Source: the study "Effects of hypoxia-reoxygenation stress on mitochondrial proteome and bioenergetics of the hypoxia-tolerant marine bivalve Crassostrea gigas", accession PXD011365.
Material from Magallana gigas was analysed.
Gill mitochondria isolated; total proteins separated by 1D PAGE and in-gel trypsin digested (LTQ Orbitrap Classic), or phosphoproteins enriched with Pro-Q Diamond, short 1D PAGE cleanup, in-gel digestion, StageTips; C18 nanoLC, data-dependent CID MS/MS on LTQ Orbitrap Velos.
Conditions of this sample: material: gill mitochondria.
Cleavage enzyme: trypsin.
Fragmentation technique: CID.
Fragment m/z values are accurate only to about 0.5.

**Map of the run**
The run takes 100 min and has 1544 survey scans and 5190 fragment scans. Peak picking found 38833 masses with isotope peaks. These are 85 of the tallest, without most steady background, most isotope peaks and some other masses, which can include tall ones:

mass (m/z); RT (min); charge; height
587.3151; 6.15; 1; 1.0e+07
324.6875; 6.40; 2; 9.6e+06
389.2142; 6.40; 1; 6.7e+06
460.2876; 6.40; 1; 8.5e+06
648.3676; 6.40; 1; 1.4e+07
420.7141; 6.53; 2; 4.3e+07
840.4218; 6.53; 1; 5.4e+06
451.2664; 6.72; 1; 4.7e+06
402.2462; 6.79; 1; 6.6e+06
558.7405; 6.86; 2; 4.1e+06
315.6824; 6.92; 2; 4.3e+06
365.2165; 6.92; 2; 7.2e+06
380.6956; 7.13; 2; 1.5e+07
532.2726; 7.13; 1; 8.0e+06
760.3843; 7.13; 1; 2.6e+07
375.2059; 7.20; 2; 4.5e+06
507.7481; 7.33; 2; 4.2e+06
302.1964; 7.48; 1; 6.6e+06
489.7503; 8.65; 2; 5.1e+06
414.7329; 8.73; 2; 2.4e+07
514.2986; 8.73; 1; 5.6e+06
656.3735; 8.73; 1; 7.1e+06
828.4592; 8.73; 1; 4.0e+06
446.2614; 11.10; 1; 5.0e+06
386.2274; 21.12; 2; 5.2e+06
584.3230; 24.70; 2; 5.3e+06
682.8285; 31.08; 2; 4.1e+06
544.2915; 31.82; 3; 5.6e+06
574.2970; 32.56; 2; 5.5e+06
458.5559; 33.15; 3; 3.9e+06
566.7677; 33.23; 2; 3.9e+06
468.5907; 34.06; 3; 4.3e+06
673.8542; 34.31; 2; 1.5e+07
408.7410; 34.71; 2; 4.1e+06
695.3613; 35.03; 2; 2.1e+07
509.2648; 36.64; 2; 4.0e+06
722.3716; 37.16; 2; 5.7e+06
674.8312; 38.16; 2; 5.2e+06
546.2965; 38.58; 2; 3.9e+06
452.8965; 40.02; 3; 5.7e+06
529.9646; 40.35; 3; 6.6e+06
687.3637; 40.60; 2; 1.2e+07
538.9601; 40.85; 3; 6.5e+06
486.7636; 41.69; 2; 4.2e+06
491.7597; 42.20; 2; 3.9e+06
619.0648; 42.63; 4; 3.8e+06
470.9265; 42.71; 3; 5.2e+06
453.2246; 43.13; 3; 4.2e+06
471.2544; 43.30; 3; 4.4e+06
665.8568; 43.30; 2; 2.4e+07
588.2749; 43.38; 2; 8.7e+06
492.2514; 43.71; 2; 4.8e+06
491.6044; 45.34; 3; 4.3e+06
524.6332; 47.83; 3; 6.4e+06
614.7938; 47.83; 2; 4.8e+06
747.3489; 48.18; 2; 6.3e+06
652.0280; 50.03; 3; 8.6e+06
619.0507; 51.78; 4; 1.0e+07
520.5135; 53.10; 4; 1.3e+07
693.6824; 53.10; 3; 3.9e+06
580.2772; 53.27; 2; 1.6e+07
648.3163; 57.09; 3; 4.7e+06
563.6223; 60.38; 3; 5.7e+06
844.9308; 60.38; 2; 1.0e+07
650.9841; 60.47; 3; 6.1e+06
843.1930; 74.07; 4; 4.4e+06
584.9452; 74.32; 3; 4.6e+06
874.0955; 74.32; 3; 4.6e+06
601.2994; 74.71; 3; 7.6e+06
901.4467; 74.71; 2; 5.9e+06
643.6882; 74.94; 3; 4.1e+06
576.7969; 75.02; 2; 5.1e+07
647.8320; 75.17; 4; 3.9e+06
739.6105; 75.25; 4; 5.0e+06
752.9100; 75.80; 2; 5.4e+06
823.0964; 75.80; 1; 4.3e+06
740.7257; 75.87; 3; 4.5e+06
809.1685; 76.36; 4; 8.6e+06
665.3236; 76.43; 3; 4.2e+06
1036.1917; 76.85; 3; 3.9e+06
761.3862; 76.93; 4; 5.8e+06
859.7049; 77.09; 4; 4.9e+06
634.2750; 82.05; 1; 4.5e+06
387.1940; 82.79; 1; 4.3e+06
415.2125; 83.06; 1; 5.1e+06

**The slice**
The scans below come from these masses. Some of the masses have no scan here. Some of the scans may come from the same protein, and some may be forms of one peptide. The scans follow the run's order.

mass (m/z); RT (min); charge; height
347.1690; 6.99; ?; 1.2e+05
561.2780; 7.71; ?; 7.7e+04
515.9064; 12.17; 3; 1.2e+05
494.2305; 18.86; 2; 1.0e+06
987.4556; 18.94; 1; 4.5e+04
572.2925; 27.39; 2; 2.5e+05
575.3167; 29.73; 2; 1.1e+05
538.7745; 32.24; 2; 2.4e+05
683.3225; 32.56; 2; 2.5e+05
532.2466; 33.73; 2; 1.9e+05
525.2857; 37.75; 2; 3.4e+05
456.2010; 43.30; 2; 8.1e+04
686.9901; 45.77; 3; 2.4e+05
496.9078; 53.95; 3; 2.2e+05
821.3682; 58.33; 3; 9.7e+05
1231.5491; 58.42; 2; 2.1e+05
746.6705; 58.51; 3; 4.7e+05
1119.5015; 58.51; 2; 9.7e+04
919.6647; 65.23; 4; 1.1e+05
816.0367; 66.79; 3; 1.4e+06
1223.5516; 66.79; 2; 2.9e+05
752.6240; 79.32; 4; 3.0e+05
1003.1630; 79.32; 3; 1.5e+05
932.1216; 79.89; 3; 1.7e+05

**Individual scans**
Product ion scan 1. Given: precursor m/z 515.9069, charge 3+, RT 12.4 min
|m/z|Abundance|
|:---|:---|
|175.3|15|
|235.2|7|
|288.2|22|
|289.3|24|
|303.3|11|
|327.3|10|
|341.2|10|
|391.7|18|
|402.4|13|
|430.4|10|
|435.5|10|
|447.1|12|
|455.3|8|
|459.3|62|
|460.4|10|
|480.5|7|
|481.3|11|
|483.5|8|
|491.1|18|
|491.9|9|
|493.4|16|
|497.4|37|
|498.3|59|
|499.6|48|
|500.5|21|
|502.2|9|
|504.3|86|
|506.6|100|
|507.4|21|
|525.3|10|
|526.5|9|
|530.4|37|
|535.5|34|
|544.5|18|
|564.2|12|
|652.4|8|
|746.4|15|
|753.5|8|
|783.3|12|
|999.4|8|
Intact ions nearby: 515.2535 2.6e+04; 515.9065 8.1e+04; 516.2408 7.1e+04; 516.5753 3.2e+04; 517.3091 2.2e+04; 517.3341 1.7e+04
Top candidate: QNYHQESEAGINR (99%)
From: Ferritin (fer, Q70MM3, Magallana gigas)
Annotated peaks:
175.3: y1
289.3: y2
391.7: b6-H2O^2+
402.4: y3
435.5: b7-H2O^2+ or y11^3+
459.3: y4
460.4: y4 isotope
493.4: y9-H2O^2+
502.2: y9^2+
525.3: b4-H2O
530.4: y5
535.5: b9-H2O^2+
544.5: b9^2+
652.4: y11^2+
746.4: y7
999.4: b8-NH3

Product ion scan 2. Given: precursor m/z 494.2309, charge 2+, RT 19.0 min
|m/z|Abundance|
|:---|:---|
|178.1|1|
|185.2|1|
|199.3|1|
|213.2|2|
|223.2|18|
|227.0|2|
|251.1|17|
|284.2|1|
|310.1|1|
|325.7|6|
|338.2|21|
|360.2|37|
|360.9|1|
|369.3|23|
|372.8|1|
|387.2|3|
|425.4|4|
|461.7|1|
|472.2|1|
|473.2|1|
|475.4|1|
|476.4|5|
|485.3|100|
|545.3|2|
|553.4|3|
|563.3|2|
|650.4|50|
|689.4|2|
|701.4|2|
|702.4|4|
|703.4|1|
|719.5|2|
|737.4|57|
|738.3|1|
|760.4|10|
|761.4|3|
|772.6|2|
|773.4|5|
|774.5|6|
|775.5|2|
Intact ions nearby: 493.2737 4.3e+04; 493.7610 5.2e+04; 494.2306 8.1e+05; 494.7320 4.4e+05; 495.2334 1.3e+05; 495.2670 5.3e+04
Top candidate: SYSPGASYR (99%)
From: Fibropellin-1 (A0A8W8JHD7, Magallana gigas)
Annotated peaks:
223.2: a2
251.1: b2
325.7: y6^2+
338.2: b3 or y2
360.2: y7-H2O^2+
369.3: y7^2+
425.4: y3
485.3: parent-H2O^2+
553.4: y5
650.4: y6
737.4: y7
738.3: y7 isotope

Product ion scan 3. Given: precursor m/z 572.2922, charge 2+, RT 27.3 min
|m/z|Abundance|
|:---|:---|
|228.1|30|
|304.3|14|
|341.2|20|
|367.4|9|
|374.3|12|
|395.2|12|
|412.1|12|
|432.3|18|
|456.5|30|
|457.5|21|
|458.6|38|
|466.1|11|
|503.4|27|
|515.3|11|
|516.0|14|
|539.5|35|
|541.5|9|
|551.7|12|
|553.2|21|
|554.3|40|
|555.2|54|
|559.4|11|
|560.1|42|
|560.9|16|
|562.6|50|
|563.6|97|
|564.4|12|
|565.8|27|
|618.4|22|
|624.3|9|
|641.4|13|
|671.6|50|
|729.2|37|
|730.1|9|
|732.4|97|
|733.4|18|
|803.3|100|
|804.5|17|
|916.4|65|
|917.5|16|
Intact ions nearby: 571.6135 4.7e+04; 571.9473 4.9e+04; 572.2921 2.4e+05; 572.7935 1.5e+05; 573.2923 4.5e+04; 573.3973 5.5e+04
Top candidate: LNLANDAQER (99%)
From: Calpain-5 (CGI_10008828, K1R1C6, Magallana gigas)
Annotated peaks:
228.1: b2
304.3: y2
341.2: b3
395.2: b4-NH3
412.1: b4
432.3: y3
458.6: y8^2+
503.4: y4
516.0: y9^2+
563.6: parent-H2O^2+
618.4: y5
624.3: b6-NH3
641.4: b6
732.4: y6
733.4: y6 isotope
803.3: y7
804.5: y7 isotope
916.4: y8
917.5: y8 isotope

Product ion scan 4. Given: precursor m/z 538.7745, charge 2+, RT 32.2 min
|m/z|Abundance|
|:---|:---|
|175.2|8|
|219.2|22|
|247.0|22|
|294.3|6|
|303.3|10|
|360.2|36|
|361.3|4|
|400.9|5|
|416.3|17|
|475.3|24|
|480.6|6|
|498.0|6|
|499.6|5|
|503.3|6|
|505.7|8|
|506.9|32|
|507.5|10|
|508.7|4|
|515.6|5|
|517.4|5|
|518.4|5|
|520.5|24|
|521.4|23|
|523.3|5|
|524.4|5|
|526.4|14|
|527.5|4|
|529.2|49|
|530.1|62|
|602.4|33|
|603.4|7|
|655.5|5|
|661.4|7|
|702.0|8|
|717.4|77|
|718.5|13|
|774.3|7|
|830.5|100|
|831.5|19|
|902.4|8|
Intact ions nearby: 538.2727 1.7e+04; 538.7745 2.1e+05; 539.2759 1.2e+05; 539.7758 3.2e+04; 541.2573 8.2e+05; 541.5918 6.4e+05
Top candidate: no reliable match

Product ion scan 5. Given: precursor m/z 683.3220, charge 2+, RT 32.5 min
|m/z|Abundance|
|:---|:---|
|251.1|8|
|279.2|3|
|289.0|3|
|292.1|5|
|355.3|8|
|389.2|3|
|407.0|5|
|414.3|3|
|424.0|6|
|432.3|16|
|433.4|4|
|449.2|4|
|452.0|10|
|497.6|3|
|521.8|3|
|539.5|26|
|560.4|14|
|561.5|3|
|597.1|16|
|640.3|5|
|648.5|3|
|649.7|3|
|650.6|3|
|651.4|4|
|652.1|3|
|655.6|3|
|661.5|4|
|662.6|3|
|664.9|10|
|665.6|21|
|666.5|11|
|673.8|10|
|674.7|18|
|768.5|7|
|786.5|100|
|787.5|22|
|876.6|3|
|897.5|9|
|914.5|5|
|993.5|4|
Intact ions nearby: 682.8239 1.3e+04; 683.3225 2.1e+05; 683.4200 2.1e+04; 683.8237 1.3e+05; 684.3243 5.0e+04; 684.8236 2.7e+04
Top candidate: [Acetyl]-MDYQPEKPSTK (99%)
From: V-type proton ATPase 21 kDa proteolipid subunit c'' (A0A8W8JMS4, Magallana gigas)
Annotated peaks:
289.0: b2
414.3: y4-H2O
432.3: y4
433.4: y4 isotope
452.0: b3
539.5: y9^2+
560.4: y5
561.5: y5 isotope
597.1: y10^2+
768.5: y7-H2O
786.5: y7
787.5: y7 isotope
897.5: y8-NH3
914.5: y8

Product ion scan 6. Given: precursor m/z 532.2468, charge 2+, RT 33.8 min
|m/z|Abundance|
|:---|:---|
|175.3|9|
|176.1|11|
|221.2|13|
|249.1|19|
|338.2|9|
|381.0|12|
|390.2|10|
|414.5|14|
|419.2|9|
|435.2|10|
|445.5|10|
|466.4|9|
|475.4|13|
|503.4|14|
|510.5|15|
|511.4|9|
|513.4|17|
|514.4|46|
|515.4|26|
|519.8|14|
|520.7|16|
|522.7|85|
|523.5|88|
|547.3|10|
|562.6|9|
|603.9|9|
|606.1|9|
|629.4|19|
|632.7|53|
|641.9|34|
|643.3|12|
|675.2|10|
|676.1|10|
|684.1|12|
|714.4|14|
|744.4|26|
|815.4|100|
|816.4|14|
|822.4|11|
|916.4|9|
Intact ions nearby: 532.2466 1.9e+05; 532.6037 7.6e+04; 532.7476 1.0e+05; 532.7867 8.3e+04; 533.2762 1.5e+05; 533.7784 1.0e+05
Top candidate: FTADYQYR (99%)
From: Dedicator of cytokinesis protein 9 (A0A8W8ILB0, Magallana gigas)
Annotated peaks:
175.3: y1
221.2: a2
249.1: b2
338.2: y2
435.2: b4
466.4: y3
523.5: parent-H2O^2+
629.4: y4
744.4: y5
815.4: y6
816.4: y6 isotope
916.4: y7

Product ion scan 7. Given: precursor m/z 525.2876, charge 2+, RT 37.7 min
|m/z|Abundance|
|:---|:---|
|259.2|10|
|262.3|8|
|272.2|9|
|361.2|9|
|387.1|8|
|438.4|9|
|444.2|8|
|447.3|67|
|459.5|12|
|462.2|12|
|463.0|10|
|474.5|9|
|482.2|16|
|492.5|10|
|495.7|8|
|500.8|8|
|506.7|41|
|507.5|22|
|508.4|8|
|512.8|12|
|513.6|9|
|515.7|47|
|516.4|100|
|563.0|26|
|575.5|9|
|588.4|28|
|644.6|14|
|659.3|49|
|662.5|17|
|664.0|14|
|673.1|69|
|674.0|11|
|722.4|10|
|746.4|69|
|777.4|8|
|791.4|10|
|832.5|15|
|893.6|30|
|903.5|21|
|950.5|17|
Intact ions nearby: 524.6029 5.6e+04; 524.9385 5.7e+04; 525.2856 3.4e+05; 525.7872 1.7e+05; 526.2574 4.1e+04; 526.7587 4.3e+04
Top candidate: VGFSAEQIAK (99%)
From: Magnesium transporter protein 1 (A0A8W8L2E9, Magallana gigas)
Annotated peaks:
444.2: b5-H2O
447.3: y8^2+
459.5: y4
462.2: b5
516.4: parent-H2O^2+
588.4: y5
659.3: y6
746.4: y7
832.5: b8
893.6: y8
903.5: b9
950.5: y9

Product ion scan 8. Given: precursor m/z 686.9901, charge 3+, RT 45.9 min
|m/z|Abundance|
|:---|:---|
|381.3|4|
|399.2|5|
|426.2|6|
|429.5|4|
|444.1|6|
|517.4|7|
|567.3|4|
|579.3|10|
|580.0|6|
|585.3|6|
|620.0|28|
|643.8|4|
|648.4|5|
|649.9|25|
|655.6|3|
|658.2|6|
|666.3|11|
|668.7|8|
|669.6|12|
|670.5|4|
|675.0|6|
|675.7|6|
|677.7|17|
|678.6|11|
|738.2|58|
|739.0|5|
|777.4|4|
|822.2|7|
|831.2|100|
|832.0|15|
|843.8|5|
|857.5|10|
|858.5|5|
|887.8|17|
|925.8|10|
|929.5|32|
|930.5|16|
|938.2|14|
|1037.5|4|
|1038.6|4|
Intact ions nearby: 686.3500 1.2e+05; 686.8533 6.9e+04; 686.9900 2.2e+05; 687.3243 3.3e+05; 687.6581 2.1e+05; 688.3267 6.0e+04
Top candidate: SPTLWSTEYHPQDGTSPR (99%)
From: Uncharacterized protein (CGI_10012107, K1PHW2, Magallana gigas)
Annotated peaks:
399.2: b4
517.4: y5
567.3: b5-H2O
579.3: y10^2+
585.3: b5
643.8: y11^2+
738.2: y13^2+
831.2: y14^2+
857.5: y8
858.5: y8 isotope
887.8: y15^2+
938.2: y16^2+

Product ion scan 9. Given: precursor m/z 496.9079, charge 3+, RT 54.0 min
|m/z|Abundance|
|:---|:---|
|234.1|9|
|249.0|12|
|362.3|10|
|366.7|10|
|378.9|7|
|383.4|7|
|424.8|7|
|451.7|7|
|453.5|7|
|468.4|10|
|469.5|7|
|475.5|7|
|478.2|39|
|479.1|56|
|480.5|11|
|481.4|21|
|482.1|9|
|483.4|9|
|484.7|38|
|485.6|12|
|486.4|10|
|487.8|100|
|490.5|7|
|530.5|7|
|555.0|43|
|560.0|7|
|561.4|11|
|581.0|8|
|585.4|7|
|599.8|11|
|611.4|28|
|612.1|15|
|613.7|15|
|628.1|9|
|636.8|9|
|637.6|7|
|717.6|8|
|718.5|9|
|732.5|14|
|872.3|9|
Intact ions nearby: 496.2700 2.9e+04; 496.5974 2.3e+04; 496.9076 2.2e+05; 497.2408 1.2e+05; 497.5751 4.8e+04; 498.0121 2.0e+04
Top candidate: no confident match

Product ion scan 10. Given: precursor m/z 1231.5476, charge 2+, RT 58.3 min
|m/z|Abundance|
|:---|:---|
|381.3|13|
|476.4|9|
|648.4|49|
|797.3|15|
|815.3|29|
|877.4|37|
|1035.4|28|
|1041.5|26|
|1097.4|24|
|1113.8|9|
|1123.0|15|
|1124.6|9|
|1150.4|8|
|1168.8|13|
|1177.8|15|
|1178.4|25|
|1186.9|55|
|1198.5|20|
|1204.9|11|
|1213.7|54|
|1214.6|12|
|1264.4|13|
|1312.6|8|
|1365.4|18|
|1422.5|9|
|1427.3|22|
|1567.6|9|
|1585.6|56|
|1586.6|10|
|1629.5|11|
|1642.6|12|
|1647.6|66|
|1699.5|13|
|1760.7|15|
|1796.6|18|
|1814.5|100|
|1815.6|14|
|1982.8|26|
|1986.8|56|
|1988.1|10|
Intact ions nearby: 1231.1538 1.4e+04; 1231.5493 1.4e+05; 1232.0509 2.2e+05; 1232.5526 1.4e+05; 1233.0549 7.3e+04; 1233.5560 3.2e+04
Top candidate: GVATM[Oxidation]PEIGYDNTGYGGDPAVYQA (99%)
From: Fibropellin-1 (A0A8W8JHD7, Magallana gigas)
Annotated peaks:
648.4: y6
797.3: b8-H2O
815.3: b8
877.4: y9
1035.4: b10
1097.4: y11
1150.4: b11
1198.5: y12
1264.4: b12
1312.6: y13
1365.4: b13
1422.5: b14
1567.6: b15-H2O
1585.6: b15
1586.6: b15 isotope
1629.5: y16-H2O
1642.6: b16
1647.6: y16
1760.7: y17
1814.5: b18
1815.6: b18 isotope
1982.8: b20
1986.8: y19

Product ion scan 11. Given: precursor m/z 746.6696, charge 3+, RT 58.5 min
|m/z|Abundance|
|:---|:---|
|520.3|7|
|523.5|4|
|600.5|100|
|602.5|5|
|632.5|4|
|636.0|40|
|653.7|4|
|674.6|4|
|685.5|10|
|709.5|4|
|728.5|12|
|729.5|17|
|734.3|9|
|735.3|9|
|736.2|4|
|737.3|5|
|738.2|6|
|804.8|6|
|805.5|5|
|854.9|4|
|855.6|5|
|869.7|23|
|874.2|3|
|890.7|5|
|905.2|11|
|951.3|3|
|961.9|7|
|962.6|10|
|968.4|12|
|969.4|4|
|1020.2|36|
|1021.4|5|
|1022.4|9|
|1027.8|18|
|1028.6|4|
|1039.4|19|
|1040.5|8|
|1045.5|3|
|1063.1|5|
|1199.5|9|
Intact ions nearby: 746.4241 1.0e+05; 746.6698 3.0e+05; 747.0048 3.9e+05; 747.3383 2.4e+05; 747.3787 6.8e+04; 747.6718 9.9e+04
Top candidate: QSLYNQSFAPGPYDNFSM[Oxidation]R (90%)
From: Fibropellin-1 (A0A8W8JHD7, Magallana gigas)
Annotated peaks:
520.3: b9^2+
600.5: y10^2+
636.0: y11^2+
709.5: y12^2+
734.3: b6
951.3: b8-NH3
968.4: b8
969.4: b8 isotope
1022.4: b9-NH3
1039.4: b9
1040.5: b9 isotope
1045.5: y8
1199.5: y10

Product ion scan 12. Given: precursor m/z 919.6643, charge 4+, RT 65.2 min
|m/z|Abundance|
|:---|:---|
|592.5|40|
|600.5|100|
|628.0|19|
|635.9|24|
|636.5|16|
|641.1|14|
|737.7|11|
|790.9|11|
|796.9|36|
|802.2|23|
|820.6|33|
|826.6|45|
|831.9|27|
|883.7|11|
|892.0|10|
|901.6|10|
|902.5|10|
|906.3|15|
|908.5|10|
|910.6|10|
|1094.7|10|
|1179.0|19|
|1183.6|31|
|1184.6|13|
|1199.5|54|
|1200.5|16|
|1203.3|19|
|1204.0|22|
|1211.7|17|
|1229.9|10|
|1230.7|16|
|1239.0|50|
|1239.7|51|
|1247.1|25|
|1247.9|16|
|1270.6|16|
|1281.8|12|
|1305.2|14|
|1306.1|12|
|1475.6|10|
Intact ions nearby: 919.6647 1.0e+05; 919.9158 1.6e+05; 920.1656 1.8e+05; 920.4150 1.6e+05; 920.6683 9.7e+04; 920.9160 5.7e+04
Compared with scan 11, the neutral mass is about 1437.64 Da heavier. Shared peaks include scan 11's y10, y10^2+ and y11^2+. Moved by the same mass, divided by the ion's charge: scan 11's b9^2+ to 1239.0 (b22^2+ here).
Top candidate: QSEYTGAPVMMDKQSLYNQSFAPGPYDNFSM[Oxidation]R (55%)
From: Fibropellin-1 (A0A8W8JHD7, Magallana gigas), if the peptide is right
Annotated peaks:
600.5: y10^2+
635.9: y11^2+
883.7: b16^2+
1183.6: y20^2+
1199.5: y10
1200.5: y10 isotope
1239.0: b22^2+
1270.6: y11

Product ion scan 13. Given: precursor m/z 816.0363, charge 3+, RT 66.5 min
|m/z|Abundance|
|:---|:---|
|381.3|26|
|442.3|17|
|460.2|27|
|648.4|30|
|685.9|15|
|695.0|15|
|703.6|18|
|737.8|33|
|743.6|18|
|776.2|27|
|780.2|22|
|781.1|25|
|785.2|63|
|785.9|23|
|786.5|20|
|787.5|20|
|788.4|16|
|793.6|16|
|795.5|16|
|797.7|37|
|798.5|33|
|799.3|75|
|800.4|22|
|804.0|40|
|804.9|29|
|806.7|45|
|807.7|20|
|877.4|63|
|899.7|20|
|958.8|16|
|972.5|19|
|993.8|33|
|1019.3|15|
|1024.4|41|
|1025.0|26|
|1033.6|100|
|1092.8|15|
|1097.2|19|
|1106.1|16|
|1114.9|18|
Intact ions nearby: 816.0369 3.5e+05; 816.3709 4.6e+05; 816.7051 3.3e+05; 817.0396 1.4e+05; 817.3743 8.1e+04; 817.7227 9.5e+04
Relative to scan 10, the neutral mass is about 15.99 Da lighter. Shared peaks include that scan's y6 and y9. Moved by the same mass: scan 10's b8 to 799.3, b10 to 1019.3.
Top candidate: GVATMPEIGYDNTGYGGDPAVYQA (90%)
From: Fibropellin-1 (A0A8W8JHD7, Magallana gigas)
Annotated peaks:
381.3: y3
460.2: b5
648.4: y6
695.0: b14-H2O^2+
785.2: b15^2+
799.3: b8
800.4: b8 isotope
877.4: y9
1019.3: b10
1024.4: b21-H2O^2+
1033.6: b21^2+
1106.1: b22-H2O^2+
1114.9: b22^2+

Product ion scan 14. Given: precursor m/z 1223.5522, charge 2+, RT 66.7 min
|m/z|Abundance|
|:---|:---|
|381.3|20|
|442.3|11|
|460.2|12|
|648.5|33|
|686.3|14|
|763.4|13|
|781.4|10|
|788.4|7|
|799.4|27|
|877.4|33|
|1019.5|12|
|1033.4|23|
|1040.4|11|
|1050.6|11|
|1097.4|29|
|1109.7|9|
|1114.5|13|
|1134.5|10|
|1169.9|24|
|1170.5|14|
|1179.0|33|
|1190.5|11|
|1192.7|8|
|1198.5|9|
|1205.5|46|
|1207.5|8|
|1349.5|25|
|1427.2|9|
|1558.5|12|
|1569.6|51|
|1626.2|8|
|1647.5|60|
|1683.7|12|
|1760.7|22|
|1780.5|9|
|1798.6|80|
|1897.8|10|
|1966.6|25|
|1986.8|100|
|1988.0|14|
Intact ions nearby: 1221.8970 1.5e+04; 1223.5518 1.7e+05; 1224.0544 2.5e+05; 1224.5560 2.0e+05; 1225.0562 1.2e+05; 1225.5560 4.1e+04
The same neutral mass as scan 13, at another charge and at about the same time. Recurring here: that scan's b5, b8, b10, y3, y6 and y9.
Top candidate: GVATMPEIGYDNTGYGGDPAVYQA (99%)
From: Fibropellin-1 (A0A8W8JHD7, Magallana gigas)
Annotated peaks:
381.3: y3
442.3: b5-H2O
460.2: b5
648.5: y6
686.3: b7
763.4: y7
781.4: b8-H2O
799.4: b8
877.4: y9
1019.5: b10
1040.4: y10
1097.4: y11
1134.5: b11
1198.5: y12
1349.5: b13
1569.6: b15
1647.5: y16
1683.7: b17
1760.7: y17
1798.6: b18
1966.6: b20
1986.8: y19
1988.0: y19 isotope

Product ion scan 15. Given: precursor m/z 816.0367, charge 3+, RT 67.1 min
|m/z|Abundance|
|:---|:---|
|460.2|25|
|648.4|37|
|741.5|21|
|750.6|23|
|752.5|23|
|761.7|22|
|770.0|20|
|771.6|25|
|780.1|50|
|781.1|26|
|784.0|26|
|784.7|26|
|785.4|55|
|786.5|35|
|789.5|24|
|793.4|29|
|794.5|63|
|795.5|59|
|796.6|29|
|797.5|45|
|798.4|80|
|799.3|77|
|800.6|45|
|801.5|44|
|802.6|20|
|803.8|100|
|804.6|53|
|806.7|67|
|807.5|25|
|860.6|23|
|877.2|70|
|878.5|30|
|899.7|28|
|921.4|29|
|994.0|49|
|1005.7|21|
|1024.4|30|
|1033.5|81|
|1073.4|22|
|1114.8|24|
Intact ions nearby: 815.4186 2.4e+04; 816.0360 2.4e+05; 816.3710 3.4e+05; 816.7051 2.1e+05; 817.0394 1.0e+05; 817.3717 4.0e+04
Same precursor as scan 13. The peaks in common include scan 13's b5, b15^2+, b21^2+, b22^2+, y6 and y9.
Top candidate: GVATMPEIGYDNTGYGGDPAVYQA (60%)
From: Fibropellin-1 (A0A8W8JHD7, Magallana gigas), if the peptide is right
Annotated peaks:
460.2: b5
648.4: y6
785.4: b15^2+
877.2: y9
899.7: b18^2+
1024.4: b21-H2O^2+
1033.5: b21^2+
1114.8: b22^2+

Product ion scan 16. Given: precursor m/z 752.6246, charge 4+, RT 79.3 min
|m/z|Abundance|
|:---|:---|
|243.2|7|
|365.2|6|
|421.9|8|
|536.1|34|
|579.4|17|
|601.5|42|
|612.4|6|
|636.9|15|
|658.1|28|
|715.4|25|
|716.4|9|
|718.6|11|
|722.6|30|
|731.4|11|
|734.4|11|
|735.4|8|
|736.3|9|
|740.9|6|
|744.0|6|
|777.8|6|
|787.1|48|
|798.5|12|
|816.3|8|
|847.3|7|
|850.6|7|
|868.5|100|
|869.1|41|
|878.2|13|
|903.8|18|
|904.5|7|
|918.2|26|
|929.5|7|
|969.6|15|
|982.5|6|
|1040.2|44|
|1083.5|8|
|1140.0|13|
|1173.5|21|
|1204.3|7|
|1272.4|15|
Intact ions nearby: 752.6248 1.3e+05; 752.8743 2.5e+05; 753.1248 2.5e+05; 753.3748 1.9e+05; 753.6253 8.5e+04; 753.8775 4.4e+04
Top candidate: FVEPLETLDEVYEEIMDLLEDPRGR (99%)
From: Cytochrome b-c1 complex subunit 2, mitochondrial (A0A8W8MH45, Magallana gigas)
Annotated peaks:
243.2: y4^2+
365.2: y6^2+
421.9: y7^2+
536.1: y9^2+
579.4: y14^3+
601.5: y10^2+
612.4: y15^3+
636.9: b11^2+
658.1: y11^2+
715.4: b6
716.4: b6 isotope
718.6: b12^2+
722.6: y12^2+
731.4: y18^3+
777.8: y13-H2O^2+
787.1: y13^2+
816.3: b7
847.3: b14^2+
868.5: y14^2+
878.2: y22^3+
903.8: b15^2+
918.2: y15^2+
929.5: b8
969.6: b16^2+
982.5: y16^2+
1040.2: y17^2+
1083.5: b18^2+
1140.0: b19^2+
1173.5: b10
1272.4: b11

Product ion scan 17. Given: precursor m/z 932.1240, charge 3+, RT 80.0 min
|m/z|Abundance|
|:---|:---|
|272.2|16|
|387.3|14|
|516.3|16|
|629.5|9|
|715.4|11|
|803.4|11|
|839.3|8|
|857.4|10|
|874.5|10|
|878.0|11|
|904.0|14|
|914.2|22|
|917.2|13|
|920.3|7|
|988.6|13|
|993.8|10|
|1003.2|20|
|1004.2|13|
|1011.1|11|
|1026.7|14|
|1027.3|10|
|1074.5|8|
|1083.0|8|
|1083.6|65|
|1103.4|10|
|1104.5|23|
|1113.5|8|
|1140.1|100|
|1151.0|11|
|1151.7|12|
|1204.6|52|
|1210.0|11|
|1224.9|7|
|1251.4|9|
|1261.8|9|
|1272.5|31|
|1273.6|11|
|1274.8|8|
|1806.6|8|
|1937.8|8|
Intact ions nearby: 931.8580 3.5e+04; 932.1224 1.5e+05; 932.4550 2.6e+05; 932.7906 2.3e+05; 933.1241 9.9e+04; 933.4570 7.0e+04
Compared with scan 16, the neutral mass is about 213.12 Da lighter. Recurring here: scan 16's b6, b11, b15^2+, b18^2+ and b19^2+.
Top candidate: FVEPLETLDEVYEEIMDLLEDPR (90%)
From: Cytochrome b-c1 complex subunit 2, mitochondrial (A0A8W8MH45, Magallana gigas)
Annotated peaks:
272.2: y2
387.3: y3
516.3: y4
629.5: y5
715.4: b6
857.4: y7
904.0: b15^2+
988.6: y8
1027.3: b17^2+
1074.5: b18-H2O^2+
1083.6: b18^2+
1140.1: b19^2+
1204.6: b20^2+
1210.0: y20^2+
1272.5: b11
1273.6: b11 isotope
1274.8: y21^2+
1937.8: b16

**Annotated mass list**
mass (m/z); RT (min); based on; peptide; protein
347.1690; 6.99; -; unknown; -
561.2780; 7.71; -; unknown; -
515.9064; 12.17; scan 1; QNYHQESEAGINR; fer
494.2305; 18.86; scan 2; SYSPGASYR; Fibropellin-1 (A0A8W8JHD7)
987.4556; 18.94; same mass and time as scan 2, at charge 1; SYSPGASYR; Fibropellin-1 (A0A8W8JHD7)
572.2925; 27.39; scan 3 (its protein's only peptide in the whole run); LNLANDAQER; Calpain-5 (K1R1C6) (rests on one peptide)
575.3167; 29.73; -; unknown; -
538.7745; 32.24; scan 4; unknown; -
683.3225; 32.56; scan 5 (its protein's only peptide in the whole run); [Acetyl]-MDYQPEKPSTK; V-type proton ATPase 21 kDa proteolipid subunit c'' (A0A8W8JMS4) (rests on one peptide)
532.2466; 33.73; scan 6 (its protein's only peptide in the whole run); FTADYQYR; Dedicator of cytokinesis protein 9 (A0A8W8ILB0) (rests on one peptide)
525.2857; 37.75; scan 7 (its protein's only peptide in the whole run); VGFSAEQIAK; Magnesium transporter protein 1 (A0A8W8L2E9) (rests on one peptide)
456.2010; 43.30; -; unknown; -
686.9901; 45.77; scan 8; SPTLWSTEYHPQDGTSPR; Uncharacterized protein (K1PHW2)
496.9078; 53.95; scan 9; unknown; -
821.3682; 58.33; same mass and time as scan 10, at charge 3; GVATM[Oxidation]PEIGYDNTGYGGDPAVYQA; Fibropellin-1 (A0A8W8JHD7)
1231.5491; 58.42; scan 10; GVATM[Oxidation]PEIGYDNTGYGGDPAVYQA; Fibropellin-1 (A0A8W8JHD7)
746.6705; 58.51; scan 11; QSLYNQSFAPGPYDNFSM[Oxidation]R; Fibropellin-1 (A0A8W8JHD7)
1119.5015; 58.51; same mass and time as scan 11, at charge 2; QSLYNQSFAPGPYDNFSM[Oxidation]R; Fibropellin-1 (A0A8W8JHD7)
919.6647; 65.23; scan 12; QSEYTGAPVMMDKQSLYNQSFAPGPYDNFSM[Oxidation]R (uncertain); Fibropellin-1 (A0A8W8JHD7), if the peptide is right
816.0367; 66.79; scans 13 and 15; GVATMPEIGYDNTGYGGDPAVYQA; Fibropellin-1 (A0A8W8JHD7)
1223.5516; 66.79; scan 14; GVATMPEIGYDNTGYGGDPAVYQA; Fibropellin-1 (A0A8W8JHD7)
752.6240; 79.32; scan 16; FVEPLETLDEVYEEIMDLLEDPRGR; Cytochrome b-c1 complex subunit 2, mitochondrial (A0A8W8MH45)
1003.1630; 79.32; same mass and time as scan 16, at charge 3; FVEPLETLDEVYEEIMDLLEDPRGR; Cytochrome b-c1 complex subunit 2, mitochondrial (A0A8W8MH45)
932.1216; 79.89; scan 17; FVEPLETLDEVYEEIMDLLEDPR; Cytochrome b-c1 complex subunit 2, mitochondrial (A0A8W8MH45)

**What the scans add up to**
- Scans 2, 10, 11, 13 and 14: 3 peptides of Fibropellin-1 (A0A8W8JHD7, Magallana gigas). These scans cover residues 4002-4053 of its 4053 residues. Scans 12 and 15 may belong here too.
- Scans 16 and 17: 2 peptides of Cytochrome b-c1 complex subunit 2, mitochondrial (A0A8W8MH45, Magallana gigas). These scans cover residues 228-252 of its 484 residues.